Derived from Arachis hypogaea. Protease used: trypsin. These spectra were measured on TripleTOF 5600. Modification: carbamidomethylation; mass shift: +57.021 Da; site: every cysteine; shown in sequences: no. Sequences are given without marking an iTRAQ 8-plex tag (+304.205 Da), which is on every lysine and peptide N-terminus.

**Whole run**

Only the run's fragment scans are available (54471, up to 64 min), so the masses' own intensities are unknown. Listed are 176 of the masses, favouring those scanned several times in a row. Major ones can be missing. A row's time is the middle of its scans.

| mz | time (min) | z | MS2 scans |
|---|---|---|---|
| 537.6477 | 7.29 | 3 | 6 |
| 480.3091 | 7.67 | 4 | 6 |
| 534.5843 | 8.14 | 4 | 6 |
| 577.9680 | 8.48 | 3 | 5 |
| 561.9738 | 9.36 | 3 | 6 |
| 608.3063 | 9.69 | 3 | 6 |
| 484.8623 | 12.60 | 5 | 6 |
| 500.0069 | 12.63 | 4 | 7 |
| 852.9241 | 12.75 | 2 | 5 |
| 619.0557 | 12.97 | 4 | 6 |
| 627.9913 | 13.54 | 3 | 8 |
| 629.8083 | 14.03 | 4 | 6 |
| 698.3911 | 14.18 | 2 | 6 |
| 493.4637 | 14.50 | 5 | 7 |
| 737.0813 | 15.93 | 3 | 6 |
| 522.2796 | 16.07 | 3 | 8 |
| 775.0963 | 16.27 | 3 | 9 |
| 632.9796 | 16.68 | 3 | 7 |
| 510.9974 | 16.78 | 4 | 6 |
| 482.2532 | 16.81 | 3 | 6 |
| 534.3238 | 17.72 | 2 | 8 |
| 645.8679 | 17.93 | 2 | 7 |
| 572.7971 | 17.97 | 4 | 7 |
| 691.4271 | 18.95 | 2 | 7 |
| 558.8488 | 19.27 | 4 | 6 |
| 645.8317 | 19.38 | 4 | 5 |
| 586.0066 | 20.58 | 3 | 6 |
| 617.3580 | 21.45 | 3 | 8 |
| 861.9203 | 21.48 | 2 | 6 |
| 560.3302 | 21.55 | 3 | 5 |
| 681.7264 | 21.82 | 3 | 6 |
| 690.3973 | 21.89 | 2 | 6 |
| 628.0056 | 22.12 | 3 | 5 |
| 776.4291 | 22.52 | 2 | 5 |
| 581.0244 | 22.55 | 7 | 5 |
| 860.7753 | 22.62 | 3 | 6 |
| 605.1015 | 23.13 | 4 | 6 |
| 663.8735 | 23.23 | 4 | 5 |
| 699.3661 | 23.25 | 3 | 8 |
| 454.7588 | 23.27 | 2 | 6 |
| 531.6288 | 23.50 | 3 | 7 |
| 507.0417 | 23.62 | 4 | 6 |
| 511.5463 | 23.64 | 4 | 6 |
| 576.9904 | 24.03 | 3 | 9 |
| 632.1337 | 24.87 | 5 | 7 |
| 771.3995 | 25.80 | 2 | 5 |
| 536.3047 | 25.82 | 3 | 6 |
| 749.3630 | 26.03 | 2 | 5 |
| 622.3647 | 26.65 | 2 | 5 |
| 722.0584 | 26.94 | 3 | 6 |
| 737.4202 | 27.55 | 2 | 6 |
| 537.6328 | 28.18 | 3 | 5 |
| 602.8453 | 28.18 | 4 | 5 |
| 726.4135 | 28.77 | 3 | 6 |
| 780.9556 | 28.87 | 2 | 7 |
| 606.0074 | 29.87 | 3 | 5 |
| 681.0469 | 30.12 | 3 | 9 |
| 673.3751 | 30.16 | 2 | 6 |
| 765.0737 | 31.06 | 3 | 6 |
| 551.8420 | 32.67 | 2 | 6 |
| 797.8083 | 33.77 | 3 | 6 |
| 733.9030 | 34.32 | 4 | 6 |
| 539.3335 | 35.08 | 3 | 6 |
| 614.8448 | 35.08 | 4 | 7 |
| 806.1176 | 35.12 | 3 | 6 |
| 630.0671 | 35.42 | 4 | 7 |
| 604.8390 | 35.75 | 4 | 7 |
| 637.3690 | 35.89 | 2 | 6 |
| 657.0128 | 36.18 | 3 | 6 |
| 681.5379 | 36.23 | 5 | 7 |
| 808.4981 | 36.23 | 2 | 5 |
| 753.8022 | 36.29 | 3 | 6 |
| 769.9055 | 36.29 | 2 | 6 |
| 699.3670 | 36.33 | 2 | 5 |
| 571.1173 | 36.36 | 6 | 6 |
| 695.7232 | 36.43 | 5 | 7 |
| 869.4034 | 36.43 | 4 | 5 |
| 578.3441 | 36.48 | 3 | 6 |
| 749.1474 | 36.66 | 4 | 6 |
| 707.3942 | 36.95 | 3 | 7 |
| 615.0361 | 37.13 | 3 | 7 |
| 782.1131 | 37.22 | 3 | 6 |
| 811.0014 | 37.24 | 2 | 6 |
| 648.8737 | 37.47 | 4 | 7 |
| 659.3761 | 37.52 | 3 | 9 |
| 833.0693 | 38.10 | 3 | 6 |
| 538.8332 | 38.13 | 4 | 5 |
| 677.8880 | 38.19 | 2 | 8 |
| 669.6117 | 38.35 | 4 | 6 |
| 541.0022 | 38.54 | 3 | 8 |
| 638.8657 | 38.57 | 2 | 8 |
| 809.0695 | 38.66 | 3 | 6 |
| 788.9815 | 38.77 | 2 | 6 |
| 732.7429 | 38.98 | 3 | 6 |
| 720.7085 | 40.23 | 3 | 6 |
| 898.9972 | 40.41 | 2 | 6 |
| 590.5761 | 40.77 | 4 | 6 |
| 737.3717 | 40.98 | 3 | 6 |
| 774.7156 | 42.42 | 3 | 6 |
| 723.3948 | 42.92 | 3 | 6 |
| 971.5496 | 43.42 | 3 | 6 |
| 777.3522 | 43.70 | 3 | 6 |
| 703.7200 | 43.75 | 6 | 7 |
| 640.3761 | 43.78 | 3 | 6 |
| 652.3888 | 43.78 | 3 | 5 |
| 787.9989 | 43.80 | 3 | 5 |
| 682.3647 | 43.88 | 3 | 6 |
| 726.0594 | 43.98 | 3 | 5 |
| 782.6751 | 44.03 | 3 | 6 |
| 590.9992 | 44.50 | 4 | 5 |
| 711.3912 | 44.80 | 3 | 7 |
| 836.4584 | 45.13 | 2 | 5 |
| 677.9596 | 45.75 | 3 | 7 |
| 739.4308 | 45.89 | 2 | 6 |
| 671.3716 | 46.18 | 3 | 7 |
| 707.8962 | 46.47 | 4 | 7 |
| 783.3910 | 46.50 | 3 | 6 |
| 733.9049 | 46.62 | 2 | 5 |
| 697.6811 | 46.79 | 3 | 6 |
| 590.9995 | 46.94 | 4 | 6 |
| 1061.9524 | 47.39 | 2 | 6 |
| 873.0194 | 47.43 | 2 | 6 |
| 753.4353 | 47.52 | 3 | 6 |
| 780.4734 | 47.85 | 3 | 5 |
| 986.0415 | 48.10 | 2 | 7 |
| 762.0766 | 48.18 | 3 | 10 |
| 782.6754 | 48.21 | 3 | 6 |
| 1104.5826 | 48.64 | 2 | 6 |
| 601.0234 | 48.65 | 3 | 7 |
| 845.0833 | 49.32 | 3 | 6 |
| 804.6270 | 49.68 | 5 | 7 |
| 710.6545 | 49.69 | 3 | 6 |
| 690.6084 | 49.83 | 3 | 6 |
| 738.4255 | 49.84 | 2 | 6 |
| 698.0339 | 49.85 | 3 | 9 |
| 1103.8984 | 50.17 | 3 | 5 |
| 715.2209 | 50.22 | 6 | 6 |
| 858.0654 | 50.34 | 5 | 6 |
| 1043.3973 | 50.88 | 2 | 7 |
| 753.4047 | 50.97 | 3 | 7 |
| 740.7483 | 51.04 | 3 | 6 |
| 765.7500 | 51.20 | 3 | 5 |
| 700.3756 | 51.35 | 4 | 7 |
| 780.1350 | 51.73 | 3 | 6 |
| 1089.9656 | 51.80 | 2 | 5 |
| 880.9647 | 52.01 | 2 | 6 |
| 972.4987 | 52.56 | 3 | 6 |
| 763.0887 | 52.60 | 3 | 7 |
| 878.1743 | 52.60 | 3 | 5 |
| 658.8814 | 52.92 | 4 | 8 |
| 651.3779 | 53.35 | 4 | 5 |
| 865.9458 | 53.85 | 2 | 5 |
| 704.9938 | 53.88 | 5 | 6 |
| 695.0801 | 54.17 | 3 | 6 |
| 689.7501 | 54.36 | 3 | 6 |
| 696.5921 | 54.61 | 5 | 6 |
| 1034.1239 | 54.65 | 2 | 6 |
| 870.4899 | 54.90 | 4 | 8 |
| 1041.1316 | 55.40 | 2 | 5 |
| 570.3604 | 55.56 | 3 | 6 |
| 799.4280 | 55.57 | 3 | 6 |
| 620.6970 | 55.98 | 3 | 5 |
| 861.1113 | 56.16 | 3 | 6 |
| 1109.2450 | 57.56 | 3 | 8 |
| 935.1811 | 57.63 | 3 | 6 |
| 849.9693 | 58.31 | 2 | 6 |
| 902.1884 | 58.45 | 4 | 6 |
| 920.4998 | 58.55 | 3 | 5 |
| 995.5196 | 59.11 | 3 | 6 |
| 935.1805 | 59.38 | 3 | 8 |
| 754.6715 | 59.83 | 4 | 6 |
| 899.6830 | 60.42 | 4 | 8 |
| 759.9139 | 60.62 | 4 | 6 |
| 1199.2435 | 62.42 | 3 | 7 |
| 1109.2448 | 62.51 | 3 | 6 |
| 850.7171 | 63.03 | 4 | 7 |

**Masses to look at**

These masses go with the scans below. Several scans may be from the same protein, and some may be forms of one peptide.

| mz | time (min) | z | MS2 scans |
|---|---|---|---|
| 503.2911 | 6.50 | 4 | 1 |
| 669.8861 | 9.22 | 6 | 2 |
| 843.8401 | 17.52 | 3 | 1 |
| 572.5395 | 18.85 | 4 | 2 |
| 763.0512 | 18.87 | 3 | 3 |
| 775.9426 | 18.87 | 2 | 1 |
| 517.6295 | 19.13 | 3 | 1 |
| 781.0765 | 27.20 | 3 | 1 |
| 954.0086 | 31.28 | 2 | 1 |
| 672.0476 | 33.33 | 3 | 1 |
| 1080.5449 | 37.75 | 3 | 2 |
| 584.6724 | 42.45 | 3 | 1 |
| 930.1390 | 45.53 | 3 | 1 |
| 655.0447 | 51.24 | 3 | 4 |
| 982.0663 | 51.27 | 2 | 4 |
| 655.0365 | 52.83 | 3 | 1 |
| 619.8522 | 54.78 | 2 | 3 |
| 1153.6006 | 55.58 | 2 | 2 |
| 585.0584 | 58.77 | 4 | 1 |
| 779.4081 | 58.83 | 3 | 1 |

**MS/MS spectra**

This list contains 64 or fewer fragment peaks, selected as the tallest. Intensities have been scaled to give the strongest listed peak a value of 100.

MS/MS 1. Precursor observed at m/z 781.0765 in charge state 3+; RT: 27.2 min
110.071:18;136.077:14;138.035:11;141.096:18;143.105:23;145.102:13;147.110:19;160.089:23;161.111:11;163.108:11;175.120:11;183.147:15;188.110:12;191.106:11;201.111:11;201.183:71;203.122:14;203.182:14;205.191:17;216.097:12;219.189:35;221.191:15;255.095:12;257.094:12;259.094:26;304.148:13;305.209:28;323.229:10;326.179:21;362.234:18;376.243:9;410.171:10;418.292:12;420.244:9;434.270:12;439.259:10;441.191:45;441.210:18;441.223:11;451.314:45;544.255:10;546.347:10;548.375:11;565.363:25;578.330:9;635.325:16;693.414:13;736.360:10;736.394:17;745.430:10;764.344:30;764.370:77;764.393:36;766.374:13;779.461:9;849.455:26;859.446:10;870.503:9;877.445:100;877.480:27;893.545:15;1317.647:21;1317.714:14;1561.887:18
Sequence: GSEGEIPLDDMISQNK (99%)
Protein: protein-serine/threonine phosphatase (Ahy_A08g038722, A0A445BUH9)
What each peak is: b6 = 877.445, b5 = 764.370, y1 = 451.314, intact tag = 305.209, a6 = 849.455, y2 = 565.363, b10 = 1317.647, b1 = 362.234, b4 = 635.325, y5 = 893.545, y3 = 693.414, b6-H2O = 859.446

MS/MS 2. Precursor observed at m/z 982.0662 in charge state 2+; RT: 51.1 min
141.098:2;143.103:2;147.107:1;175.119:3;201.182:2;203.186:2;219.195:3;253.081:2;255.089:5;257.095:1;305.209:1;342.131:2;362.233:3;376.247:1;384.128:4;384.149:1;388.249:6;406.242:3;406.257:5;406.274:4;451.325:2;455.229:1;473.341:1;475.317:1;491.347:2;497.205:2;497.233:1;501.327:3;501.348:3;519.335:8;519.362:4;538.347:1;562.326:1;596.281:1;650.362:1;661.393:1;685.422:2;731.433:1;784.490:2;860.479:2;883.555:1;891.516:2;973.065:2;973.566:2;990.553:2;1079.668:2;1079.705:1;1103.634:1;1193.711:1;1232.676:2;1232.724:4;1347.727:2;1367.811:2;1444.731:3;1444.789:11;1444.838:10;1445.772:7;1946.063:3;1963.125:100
Sequence: TIPDELVQIQAYIR (99%)
Protein: Uncharacterized protein (Ahy_B03g062802, A0A444ZVR5)
What each peak is: p = 1963.125, y12 = 1444.789, b2 = 519.335, b1 = 406.257, b2-H2O = 501.327, y1 = 175.119, y10 = 1232.676, a2 = 491.347, b6 = 973.566, y11 = 1347.727, b5 = 860.479, p-H2O^2 = 973.065, y7 = 891.516, b4 = 731.433, y5 = 650.362

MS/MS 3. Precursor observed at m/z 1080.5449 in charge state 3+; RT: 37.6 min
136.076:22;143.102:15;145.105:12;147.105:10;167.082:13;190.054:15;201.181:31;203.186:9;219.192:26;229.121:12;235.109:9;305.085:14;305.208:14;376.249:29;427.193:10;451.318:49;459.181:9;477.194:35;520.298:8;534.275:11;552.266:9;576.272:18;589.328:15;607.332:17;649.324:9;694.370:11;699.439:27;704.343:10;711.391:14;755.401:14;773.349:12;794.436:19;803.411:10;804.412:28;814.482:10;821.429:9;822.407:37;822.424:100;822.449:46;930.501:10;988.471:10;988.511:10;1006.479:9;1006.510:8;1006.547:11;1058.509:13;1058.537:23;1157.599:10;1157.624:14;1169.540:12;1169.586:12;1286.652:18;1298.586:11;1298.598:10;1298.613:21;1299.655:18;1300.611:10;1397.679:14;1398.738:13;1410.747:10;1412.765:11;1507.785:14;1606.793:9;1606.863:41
Sequence: AGSSSQPSYEVQSLDIEVEDDTFK (99%)
Protein: Uncharacterized protein (Ahy_B03g062802, A0A444ZVR5)
What each peak is: b6 = 822.424, y1 = 451.318, b1 = 376.249, b6-H2O = 804.412, y3 = 699.439, y6 = 1058.537, immonium Y = 136.076, b10 = 1298.613, a6 = 794.436, y8 = 1286.652, b4 = 607.332, b4-H2O = 589.328, b11 = 1397.679, b9 = 1169.586, b5 = 694.370, y7 = 1157.599, b8-H2O = 988.511, b3 = 520.298, b8 = 1006.510

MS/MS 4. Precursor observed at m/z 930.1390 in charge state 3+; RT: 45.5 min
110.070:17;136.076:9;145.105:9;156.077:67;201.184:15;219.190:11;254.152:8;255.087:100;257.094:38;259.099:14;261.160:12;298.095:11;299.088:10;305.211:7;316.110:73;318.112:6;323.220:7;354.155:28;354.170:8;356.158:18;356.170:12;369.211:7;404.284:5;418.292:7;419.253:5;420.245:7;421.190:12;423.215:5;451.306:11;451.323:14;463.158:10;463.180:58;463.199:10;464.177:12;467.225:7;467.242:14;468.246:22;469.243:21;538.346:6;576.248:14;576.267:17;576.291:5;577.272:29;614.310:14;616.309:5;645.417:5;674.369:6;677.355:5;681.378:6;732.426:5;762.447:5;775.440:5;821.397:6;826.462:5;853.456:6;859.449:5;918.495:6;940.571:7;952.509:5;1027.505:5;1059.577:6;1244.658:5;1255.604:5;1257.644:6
Sequence: DGGLDIYNQLENPNSNSNSK isolated at M+1 (20%) / DGGLDIYN(+0.98)QLENPNSNSNSK (15%)
Protein: 20 kDa chaperonin, chloroplastic (Ahy_A03g010753, A0A445DND4), if the peptide is right
What each peak is for the first candidate: y1 = 451.323, y2-NH3^2 = 261.160, immonium Y = 136.076, b1 = 420.245, intact tag = 305.211, y2 = 538.346, y5 = 853.456, y8^2 = 576.291

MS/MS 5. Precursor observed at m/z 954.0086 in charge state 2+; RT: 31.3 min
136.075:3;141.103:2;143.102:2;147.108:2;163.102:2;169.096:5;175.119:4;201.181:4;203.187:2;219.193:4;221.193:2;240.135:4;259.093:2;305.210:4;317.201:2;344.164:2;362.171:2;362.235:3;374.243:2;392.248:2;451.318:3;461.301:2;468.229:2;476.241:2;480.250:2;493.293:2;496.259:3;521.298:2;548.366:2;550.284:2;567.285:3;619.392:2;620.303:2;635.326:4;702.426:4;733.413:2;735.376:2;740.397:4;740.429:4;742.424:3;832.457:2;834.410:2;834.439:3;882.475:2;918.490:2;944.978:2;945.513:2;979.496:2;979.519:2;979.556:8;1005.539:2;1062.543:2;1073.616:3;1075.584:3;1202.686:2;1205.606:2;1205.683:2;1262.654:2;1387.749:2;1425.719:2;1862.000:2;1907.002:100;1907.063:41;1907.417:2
Sequence: SENAQLEELLTAER (90%)
Protein: Golgin-84 (Ahy_A05g023250, A0A445D2T1)
What each peak is: b3 = 635.326, y6 = 702.426, y1 = 175.119, b5 = 834.439, y4 = 476.241, b2 = 521.298, b1 = 392.248, p-NH3^2 = 945.513, b8 = 1205.606, a2 = 493.293

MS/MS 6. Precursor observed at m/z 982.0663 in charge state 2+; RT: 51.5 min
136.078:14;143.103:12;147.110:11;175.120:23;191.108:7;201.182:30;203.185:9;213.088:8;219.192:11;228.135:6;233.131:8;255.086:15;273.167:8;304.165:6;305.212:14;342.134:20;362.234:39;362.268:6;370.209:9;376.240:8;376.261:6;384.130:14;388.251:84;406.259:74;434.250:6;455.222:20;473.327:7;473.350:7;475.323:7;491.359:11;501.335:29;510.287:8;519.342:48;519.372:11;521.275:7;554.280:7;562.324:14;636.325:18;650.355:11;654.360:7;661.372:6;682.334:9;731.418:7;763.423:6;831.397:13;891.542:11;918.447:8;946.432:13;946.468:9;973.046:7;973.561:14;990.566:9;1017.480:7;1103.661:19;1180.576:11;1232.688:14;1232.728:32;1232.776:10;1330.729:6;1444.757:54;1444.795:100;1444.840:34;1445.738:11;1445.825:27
The same precursor as scan 2 and at about the same time. Recurring here: that scan's b1, b2, b4, b6, y1, y5, y10 and y12.
Sequence: TIPDELVQIQAYIR (99%)
Protein: Uncharacterized protein (Ahy_B03g062802, A0A444ZVR5)
What each peak is: y12 = 1444.795, b1 = 406.259, b2 = 519.342, b2-H2O = 501.335, y1 = 175.120, y9 = 1103.661, intact tag = 305.212, b6 = 973.561, immonium Y = 136.078, y10 = 1232.688, y5 = 650.355, a2 = 491.359, y8 = 990.566, internal-QIQ = 370.209, internal-PDELVQ = 682.334, b4 = 731.418, internal-PDELV = 554.280, p-H2O^2 = 973.046

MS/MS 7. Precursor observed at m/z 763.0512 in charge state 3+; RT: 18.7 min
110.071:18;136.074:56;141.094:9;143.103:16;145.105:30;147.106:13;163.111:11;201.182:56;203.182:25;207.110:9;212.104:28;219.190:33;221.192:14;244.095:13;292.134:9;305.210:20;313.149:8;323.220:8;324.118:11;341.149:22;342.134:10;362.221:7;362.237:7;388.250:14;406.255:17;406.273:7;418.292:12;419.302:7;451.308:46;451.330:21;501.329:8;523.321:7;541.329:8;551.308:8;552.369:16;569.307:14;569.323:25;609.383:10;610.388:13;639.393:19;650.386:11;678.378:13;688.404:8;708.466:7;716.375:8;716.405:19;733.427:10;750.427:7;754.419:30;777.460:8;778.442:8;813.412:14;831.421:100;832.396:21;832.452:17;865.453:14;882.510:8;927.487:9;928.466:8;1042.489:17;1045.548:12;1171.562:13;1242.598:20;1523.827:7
Sequence: TYFDPNEAYQDSTK (99%)
Protein: WD40 repeat-containing protein SMU1 (Ahy_B02g061420, A0A445AL57)
What each peak is: b4 = 831.421, immonium Y = 136.074, y4 = 754.419, b2 = 569.323, b8 = 1242.598, y3 = 639.393, b3 = 716.405, b1 = 406.255, y2 = 552.369, y5-NH3 = 865.453, b4-H2O = 813.412, b7 = 1171.562, y6 = 1045.548, b5 = 928.466, b2-H2O = 551.308, a2 = 541.329, a3 = 688.404

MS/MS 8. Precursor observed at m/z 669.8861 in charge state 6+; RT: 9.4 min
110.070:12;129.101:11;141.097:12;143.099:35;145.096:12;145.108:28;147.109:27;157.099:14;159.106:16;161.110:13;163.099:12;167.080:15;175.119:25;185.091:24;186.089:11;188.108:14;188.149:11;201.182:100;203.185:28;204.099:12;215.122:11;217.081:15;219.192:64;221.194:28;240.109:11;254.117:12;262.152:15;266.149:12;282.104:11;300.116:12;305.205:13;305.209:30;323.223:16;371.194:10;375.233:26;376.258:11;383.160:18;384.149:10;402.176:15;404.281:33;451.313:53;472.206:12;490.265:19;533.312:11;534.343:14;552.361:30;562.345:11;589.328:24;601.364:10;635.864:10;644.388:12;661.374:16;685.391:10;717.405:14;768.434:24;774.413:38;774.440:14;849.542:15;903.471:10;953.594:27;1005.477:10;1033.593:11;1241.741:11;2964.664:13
Sequence: KTDSTEVKEPSVSETKPSVSETK (90%)
Protein: Uncharacterized protein (Ahy_B03g062802, A0A444ZVR5)
What each peak is: y1 = 451.313, y2 = 552.361, b3 = 953.594, y4 = 768.434, b9^3 = 644.388, y7-H2O = 1033.593, b8^3 = 601.364, b6^2 = 635.864, b7^2 = 685.391

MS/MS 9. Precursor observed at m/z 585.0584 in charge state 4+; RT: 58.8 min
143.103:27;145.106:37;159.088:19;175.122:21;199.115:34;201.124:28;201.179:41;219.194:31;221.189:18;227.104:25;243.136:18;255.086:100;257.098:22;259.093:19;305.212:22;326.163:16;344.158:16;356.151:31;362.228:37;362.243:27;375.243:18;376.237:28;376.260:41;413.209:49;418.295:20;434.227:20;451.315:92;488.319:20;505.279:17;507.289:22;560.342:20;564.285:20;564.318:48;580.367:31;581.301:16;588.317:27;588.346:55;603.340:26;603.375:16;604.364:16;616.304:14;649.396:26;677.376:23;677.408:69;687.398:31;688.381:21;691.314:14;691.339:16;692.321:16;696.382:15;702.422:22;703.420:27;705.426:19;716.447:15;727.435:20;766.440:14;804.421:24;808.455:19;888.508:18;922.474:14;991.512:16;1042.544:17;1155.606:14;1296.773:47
Sequence: GPEVPEELFMVLQEMQR isolated at M+1 (35%)
Protein: Disease resistance R13L4/SHOC-2-like LRR domain-containing protein (Ahy_Scaffold1g107237, A0A444WV47), if the peptide is right
What each peak is: b1 = 362.228, b4 = 687.398, intact tag = 305.212, y1 = 175.122, a3 = 560.342, b7 = 1042.544, y5 isotope = 692.321, b8 = 1155.606, y5 = 691.314, b5-H2O = 766.440

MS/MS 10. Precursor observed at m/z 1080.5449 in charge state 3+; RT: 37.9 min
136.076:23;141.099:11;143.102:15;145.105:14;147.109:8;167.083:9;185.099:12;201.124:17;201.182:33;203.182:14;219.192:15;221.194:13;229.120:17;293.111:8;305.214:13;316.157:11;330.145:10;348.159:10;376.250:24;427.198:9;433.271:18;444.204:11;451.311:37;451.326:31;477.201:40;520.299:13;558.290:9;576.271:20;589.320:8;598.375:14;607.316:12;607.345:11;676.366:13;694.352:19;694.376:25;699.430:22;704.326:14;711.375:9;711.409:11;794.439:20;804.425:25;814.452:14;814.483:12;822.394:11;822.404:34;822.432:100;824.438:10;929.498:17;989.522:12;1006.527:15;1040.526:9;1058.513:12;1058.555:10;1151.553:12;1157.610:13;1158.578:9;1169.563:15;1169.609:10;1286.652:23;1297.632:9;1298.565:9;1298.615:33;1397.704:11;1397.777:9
Same precursor as scan 3 and at about the same time. Recurring here: that scan's b9, b10, b11, y1, y3, y6, y7 and y8.
Sequence: AGSSSQPSYEVQSLDIEVEDDTFK (99%)
Protein: Uncharacterized protein (Ahy_B03g062802, A0A444ZVR5)
What each peak is: b6 = 822.432, internal-PSYE = 477.201, y1 = 451.311, b10 = 1298.615, b6-H2O = 804.425, b5 = 694.376, b1 = 376.250, immonium Y = 136.076, y8 = 1286.652, y3 = 699.430, internal-PSYEV = 576.271, b2 = 433.271, y5 = 929.498, internal-EV = 229.120, internal-SL = 201.124, b8 = 1006.527, b9 = 1169.563, internal-PSYEVQ = 704.326, y2 = 598.375, y4 = 814.452, intact tag = 305.214, y7 = 1157.610, b3 = 520.299, b5-H2O = 676.366, y6 = 1058.513, b9-H2O = 1151.553, b4 = 607.345, b11 = 1397.704, y6-H2O = 1040.526, b4-H2O = 589.320, internal-YE = 293.111

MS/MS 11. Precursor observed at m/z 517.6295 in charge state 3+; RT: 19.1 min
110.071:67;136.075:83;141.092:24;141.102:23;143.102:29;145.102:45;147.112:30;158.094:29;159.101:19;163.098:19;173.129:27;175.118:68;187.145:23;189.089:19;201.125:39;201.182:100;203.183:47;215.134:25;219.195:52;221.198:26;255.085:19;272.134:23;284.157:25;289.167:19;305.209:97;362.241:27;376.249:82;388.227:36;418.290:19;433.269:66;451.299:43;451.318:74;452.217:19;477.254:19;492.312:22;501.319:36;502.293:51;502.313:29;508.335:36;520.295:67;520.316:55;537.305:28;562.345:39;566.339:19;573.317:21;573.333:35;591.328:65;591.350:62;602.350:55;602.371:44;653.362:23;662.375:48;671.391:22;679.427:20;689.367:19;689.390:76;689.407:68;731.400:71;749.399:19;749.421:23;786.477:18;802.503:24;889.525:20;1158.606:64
Sequence: AGSAASLSTLVNR (99%)
Protein: Uncharacterized protein (Ahy_B03g062802, A0A444ZVR5)
What each peak is: intact tag = 305.209, b1 = 376.249, y6 = 689.390, b6-H2O = 731.400, y1 = 175.118, b3 = 520.295, b2 = 433.269, y12-NH3 = 1158.606, b4 = 591.350, b3-H2O = 502.293, b5 = 662.375, y5 = 602.371, y4 = 501.319, y3 = 388.227, b4-H2O = 573.333, y1-NH3 = 158.094, y2-NH3 = 272.134, a3 = 492.312, y6-H2O = 671.391, y8 = 889.525, y2 = 289.167, b6 = 749.399

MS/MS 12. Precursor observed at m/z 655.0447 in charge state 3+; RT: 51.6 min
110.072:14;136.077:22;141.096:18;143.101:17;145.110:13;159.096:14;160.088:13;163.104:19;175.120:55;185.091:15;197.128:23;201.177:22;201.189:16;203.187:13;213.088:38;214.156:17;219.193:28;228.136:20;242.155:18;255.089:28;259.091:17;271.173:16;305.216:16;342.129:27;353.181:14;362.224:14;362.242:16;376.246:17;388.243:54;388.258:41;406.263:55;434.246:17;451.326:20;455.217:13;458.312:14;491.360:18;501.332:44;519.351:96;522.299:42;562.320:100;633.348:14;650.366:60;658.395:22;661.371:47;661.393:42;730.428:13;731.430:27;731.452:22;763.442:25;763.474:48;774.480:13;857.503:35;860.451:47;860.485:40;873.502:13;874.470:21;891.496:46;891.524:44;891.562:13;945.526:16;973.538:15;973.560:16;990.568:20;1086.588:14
The same neutral mass as scan 2, in a different charge state. Shared peaks include that scan's b1, b4, b6, y1, y5 and y7.
Sequence: TIPDELVQIQAYIR (99%)
Protein: Uncharacterized protein (Ahy_B03g062802, A0A444ZVR5)
What each peak is: b2 = 519.351, y5 = 650.366, y1 = 175.120, b1 = 406.263, b5 = 860.451, y7 = 891.496, b2-H2O = 501.332, y4 = 522.299, internal-PDE = 342.129, b4 = 731.430, y6 = 763.442, immonium Y = 136.077, y7-NH3 = 874.470, y8 = 990.568, a2 = 491.360, y3-NH3 = 434.246, b6 = 973.560, intact tag = 305.216, y2-NH3 = 271.173, y8-NH3 = 973.538, y5-NH3 = 633.348, internal-IPDE = 455.217

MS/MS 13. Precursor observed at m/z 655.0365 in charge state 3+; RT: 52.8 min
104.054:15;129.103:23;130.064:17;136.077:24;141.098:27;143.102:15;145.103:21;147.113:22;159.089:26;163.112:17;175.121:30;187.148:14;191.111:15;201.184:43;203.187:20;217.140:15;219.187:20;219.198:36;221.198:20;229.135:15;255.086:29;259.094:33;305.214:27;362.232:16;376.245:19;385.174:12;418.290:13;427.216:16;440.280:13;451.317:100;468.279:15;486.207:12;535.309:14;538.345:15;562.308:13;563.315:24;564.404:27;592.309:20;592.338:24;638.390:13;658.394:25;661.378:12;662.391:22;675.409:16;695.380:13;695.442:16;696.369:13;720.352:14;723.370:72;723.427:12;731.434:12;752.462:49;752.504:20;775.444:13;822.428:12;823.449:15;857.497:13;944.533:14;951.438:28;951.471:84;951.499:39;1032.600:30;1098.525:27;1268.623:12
Sequence: TEGMVEFIGMLK (99%)
Protein: ADP-ribosylation factor GTPase-activating protein (Ahy_Scaffold6g107844, A0A444WNZ6)
What each peak is: y1 = 451.317, b6 = 951.471, b4 = 723.370, y4 = 752.462, y2 = 564.404, intact tag = 305.214, b7 = 1098.525, y3 = 695.442, immonium M = 104.054, b2 = 535.309, b5 = 822.428

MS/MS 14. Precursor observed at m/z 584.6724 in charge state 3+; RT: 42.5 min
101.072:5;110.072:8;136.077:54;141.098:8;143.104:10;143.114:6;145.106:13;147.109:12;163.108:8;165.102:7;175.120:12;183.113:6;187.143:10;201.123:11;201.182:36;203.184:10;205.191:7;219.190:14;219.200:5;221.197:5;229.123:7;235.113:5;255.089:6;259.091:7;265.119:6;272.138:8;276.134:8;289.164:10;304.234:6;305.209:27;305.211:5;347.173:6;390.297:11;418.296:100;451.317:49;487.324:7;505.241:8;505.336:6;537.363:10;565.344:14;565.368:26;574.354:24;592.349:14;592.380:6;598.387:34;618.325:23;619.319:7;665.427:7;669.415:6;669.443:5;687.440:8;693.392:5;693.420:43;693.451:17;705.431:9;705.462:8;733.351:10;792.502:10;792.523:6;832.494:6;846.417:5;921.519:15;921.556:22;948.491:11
Sequence: LSSLVTLDLSENR isolated at M+1 (99%)
Protein: Disease resistance R13L4/SHOC-2-like LRR domain-containing protein (Ahy_Scaffold1g107237, A0A444WV47)
What each peak is: b1 = 418.296, b3-H2O = 574.354, y5 = 618.325, b3 = 592.349, y1 = 175.120, a1 = 390.297, y2 = 289.164, y6 = 733.351, b4 = 705.431, y2-NH3 = 272.138, y4 = 505.241, b4-H2O = 687.440, b2-H2O = 487.324, b2 = 505.336, y7 = 846.417

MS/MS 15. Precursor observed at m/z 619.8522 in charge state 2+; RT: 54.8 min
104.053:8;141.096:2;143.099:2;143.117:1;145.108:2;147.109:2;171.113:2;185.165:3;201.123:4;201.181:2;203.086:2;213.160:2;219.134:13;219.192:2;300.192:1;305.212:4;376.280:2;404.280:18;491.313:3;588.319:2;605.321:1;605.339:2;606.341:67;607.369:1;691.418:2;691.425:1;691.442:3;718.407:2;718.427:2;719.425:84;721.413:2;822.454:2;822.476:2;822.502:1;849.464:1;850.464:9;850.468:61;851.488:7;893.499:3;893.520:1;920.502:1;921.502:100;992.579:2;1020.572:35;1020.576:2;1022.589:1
Sequence: VSDIMAVLS (99%)
Protein: 20 kDa chaperonin, chloroplastic (Ahy_A03g010753, A0A445DND4)
What each peak is: b6 = 921.502, b4 = 719.425, b3 = 606.341, b7 = 1020.572, b1 = 404.280, y2 = 219.134, b5 = 850.464, immonium M = 104.053, intact tag = 305.212, y2-H2O = 201.123, internal-VL-CO = 185.165, b2 = 491.313, internal-VL = 213.160, a7 = 992.579, internal-MA = 203.086, a5 = 822.476, internal-AV = 171.113, internal-AV-CO = 143.117, a4 = 691.425, y3-H2O = 300.192

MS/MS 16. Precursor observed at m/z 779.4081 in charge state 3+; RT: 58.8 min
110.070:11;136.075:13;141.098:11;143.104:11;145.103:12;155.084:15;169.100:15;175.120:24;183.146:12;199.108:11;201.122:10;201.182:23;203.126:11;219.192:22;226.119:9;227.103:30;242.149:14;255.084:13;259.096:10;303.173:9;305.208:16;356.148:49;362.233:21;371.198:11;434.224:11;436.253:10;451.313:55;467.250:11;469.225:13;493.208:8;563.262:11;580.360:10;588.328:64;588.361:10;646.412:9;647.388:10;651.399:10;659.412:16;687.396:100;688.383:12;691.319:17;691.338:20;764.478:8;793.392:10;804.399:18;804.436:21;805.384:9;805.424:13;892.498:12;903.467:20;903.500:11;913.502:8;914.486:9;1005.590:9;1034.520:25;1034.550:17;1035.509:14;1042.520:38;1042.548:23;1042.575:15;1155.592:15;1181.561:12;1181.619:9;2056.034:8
Sequence: GPEVPEELFMVLQEMQR (99%)
Protein: Disease resistance R13L4/SHOC-2-like LRR domain-containing protein (Ahy_Scaffold1g107237, A0A444WV47)
What each peak is: b4 = 687.396, b3 = 588.328, y8 = 1034.520, y1 = 175.120, b7 = 1042.548, b1 = 362.233, y7 = 903.467, y6 = 804.399, y5 = 691.319, internal-PEEL = 469.225, y9 = 1181.561, y3 = 434.224, y4 = 563.262, y2 = 303.173, b6 = 913.502

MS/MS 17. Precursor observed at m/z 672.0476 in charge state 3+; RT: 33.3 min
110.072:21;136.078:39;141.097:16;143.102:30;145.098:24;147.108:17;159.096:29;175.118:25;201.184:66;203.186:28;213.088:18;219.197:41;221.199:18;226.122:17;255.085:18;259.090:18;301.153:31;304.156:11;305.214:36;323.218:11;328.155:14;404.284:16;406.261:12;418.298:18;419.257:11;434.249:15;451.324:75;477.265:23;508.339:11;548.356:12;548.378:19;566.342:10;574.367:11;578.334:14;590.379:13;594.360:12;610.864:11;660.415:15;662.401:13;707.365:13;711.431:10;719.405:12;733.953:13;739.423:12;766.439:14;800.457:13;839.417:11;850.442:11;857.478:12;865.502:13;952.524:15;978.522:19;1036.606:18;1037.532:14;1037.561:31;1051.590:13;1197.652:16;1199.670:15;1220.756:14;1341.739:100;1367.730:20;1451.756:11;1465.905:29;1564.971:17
Sequence: ISSFPSLPDMSPK (90%)
Protein: Retinoblastoma-related protein (Ahy_B06g085658, A0A444YVB5)
What each peak is: y1 = 451.324, intact tag = 305.214, y6 = 978.522, y2 = 548.378, b7 = 1036.606, b1 = 418.298, y4 = 766.439, b4 = 739.423

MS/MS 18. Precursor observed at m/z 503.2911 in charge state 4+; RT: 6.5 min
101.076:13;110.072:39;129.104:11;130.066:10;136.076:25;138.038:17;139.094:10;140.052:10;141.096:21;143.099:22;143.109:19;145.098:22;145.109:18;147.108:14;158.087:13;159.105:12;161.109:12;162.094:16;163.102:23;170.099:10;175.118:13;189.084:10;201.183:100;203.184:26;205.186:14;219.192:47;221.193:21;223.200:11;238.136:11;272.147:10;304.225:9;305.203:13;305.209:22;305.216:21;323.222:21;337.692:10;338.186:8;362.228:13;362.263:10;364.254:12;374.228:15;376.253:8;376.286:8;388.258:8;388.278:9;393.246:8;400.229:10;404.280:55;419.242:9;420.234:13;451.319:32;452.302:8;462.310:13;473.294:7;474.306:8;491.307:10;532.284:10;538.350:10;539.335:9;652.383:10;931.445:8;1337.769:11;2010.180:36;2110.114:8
Sequence: no confident match

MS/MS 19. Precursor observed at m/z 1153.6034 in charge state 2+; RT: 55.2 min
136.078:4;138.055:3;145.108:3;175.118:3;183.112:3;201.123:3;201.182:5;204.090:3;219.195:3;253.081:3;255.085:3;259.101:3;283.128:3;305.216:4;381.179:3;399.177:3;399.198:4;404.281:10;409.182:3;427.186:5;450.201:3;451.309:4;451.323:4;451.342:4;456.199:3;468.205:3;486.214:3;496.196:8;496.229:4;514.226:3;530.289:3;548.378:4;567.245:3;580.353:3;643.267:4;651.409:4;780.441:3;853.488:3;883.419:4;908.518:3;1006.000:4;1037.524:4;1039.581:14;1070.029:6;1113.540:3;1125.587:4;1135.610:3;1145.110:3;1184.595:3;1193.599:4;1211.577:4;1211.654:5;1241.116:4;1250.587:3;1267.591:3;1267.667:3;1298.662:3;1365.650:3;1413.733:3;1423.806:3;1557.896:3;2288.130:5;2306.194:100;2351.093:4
Sequence: no reliable match

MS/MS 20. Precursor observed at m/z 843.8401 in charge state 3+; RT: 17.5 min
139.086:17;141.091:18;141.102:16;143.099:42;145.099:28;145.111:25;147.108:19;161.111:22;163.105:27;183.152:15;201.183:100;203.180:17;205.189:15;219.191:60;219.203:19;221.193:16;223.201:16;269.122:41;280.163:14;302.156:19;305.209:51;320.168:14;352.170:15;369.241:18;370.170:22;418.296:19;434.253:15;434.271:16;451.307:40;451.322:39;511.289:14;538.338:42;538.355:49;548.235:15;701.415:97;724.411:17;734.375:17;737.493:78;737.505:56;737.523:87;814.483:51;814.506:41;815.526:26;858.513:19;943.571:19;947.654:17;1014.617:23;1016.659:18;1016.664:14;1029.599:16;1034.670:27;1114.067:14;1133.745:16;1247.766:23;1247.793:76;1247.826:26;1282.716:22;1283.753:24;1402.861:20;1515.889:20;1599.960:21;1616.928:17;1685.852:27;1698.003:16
Sequence: KPLSVNPGNTVLYSK (99%)
Protein: 20 kDa chaperonin, chloroplastic (Ahy_A03g010753, A0A445DND4)
What each peak is: y3 = 701.415, b6 = 1247.793, b1 = 737.505, y2 = 538.355, internal-NPG = 269.122, y4 = 814.506, y1 = 451.322, b4 = 1034.670, y6 = 1014.617, y9 = 1282.716, internal-PGNT = 370.170, b10-NH3 = 1599.960, b9 = 1515.889, b11^2 = 858.513, b10 = 1616.928, b3 = 947.654, b11-H2O = 1698.003, b5 = 1133.745, b4-H2O = 1016.664, internal-PLSVN = 511.289

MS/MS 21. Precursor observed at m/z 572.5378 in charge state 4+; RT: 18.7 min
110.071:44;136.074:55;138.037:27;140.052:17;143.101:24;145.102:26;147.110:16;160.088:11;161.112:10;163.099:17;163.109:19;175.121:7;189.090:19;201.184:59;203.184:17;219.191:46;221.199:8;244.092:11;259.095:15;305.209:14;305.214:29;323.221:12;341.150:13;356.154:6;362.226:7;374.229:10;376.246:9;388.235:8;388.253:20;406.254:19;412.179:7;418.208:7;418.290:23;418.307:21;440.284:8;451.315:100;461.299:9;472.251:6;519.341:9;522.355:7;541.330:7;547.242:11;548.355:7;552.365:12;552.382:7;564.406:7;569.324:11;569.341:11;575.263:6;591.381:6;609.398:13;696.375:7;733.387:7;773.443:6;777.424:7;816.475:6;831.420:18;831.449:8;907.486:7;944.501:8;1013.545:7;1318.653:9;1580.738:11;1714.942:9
Same neutral mass as scan 7, in a different charge state and at about the same time. Recurring here: scan 7's b1, b2, b4 and y2.
Sequence: TYFDPNEAYQDSTK (90%)
Protein: WD40 repeat-containing protein SMU1 (Ahy_B02g061420, A0A445AL57)
What each peak is: y1 = 451.315, immonium Y = 136.074, intact tag = 305.214, b1 = 406.254, b4 = 831.420, y2 = 552.365, b2 = 569.324, a2 = 541.330, internal-PNEA = 412.179

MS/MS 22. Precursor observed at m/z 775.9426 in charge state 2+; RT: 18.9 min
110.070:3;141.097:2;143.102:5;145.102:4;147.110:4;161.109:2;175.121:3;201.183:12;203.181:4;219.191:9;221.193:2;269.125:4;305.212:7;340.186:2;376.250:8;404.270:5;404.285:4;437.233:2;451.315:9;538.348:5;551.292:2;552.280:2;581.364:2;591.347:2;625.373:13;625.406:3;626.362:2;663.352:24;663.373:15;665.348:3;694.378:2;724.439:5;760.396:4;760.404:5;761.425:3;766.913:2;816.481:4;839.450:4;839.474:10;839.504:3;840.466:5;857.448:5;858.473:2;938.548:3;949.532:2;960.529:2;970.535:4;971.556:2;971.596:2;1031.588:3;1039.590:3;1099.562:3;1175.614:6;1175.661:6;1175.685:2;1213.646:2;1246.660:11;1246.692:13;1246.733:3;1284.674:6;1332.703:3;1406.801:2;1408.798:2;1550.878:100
Same neutral mass as scan 11, in a different charge state and at about the same time. Shared peaks include that scan's b1, b4 and y1.
Sequence: AGSAASLSTLVNR (90%)
Protein: Uncharacterized protein (Ahy_B03g062802, A0A444ZVR5)
What each peak is: b1 = 376.250, intact tag = 305.212, y12 = 1175.661, y1 = 175.121, y10 = 1031.588, b4 = 591.347, b8 = 949.532, y11-NH3^2 = 551.292

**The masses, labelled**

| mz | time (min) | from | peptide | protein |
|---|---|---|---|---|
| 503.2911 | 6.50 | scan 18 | unknown | - |
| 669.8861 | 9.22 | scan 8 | KTDSTEVKEPSVSETKPSVSETK | Uncharacterized protein (A0A444ZVR5) |
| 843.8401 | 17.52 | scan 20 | KPLSVNPGNTVLYSK | 20 kDa chaperonin, chloroplastic (A0A445DND4) |
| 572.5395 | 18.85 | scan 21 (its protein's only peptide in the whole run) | TYFDPNEAYQDSTK | WD40 repeat-containing protein SMU1 (A0A445AL57) (rests on one peptide) |
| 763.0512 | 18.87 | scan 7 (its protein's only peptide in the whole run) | TYFDPNEAYQDSTK | WD40 repeat-containing protein SMU1 (A0A445AL57) (rests on one peptide) |
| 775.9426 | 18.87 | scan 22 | AGSAASLSTLVNR | Uncharacterized protein (A0A444ZVR5) |
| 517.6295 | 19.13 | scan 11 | AGSAASLSTLVNR | Uncharacterized protein (A0A444ZVR5) |
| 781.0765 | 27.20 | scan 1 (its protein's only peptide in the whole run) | GSEGEIPLDDMISQNK | protein-serine/threonine phosphatase (A0A445BUH9) (rests on one peptide) |
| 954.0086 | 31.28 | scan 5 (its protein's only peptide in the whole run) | SENAQLEELLTAER | Golgin-84 (A0A445D2T1) (rests on one peptide) |
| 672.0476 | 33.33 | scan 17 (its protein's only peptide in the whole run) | ISSFPSLPDMSPK | Retinoblastoma-related protein (A0A444YVB5) (rests on one peptide) |
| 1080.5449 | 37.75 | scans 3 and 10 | AGSSSQPSYEVQSLDIEVEDDTFK | Uncharacterized protein (A0A444ZVR5) |
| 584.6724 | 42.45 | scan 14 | LSSLVTLDLSENR isolated at M+1 | Disease resistance R13L4/SHOC-2-like LRR domain-containing protein (A0A444WV47) |
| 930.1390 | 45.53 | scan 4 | DGGLDIYNQLENPNSNSNSK isolated at M+1 (only a guess) | 20 kDa chaperonin, chloroplastic (A0A445DND4), if the peptide is right |
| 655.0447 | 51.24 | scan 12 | TIPDELVQIQAYIR | Uncharacterized protein (A0A444ZVR5) |
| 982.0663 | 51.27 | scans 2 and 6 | TIPDELVQIQAYIR | Uncharacterized protein (A0A444ZVR5) |
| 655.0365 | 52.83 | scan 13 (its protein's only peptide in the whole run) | TEGMVEFIGMLK | ADP-ribosylation factor GTPase-activating protein (A0A444WNZ6) (rests on one peptide) |
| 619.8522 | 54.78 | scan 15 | VSDIMAVLS | 20 kDa chaperonin, chloroplastic (A0A445DND4) |
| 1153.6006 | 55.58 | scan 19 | unknown | - |
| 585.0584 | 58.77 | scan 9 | GPEVPEELFMVLQEMQR isolated at M+1 (only a guess) | Disease resistance R13L4/SHOC-2-like LRR domain-containing protein (A0A444WV47), if the peptide is right |
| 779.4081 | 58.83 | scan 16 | GPEVPEELFMVLQEMQR | Disease resistance R13L4/SHOC-2-like LRR domain-containing protein (A0A444WV47) |

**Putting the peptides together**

- Scans 2, 3, 6, 8, 10, 11, 12 and 22: 4 peptides of Uncharacterized protein (Ahy_B03g062802, A0A444ZVR5). These scans cover residues 278-314, 508-531 and 995-1007 of its 1479 residues.
- Scans 14 and 16: 2 peptides of Disease resistance R13L4/SHOC-2-like LRR domain-containing protein (Ahy_Scaffold1g107237, A0A444WV47). These scans cover residues 57-73 and 275-287 of its 584 residues. Scan 9 may belong here too.
- Scans 15 and 20: 2 peptides of 20 kDa chaperonin, chloroplastic (Ahy_A03g010753, A0A445DND4). These scans cover residues 1151-1165 and 1184-1192 of its 1192 residues. Scan 4 may belong here too.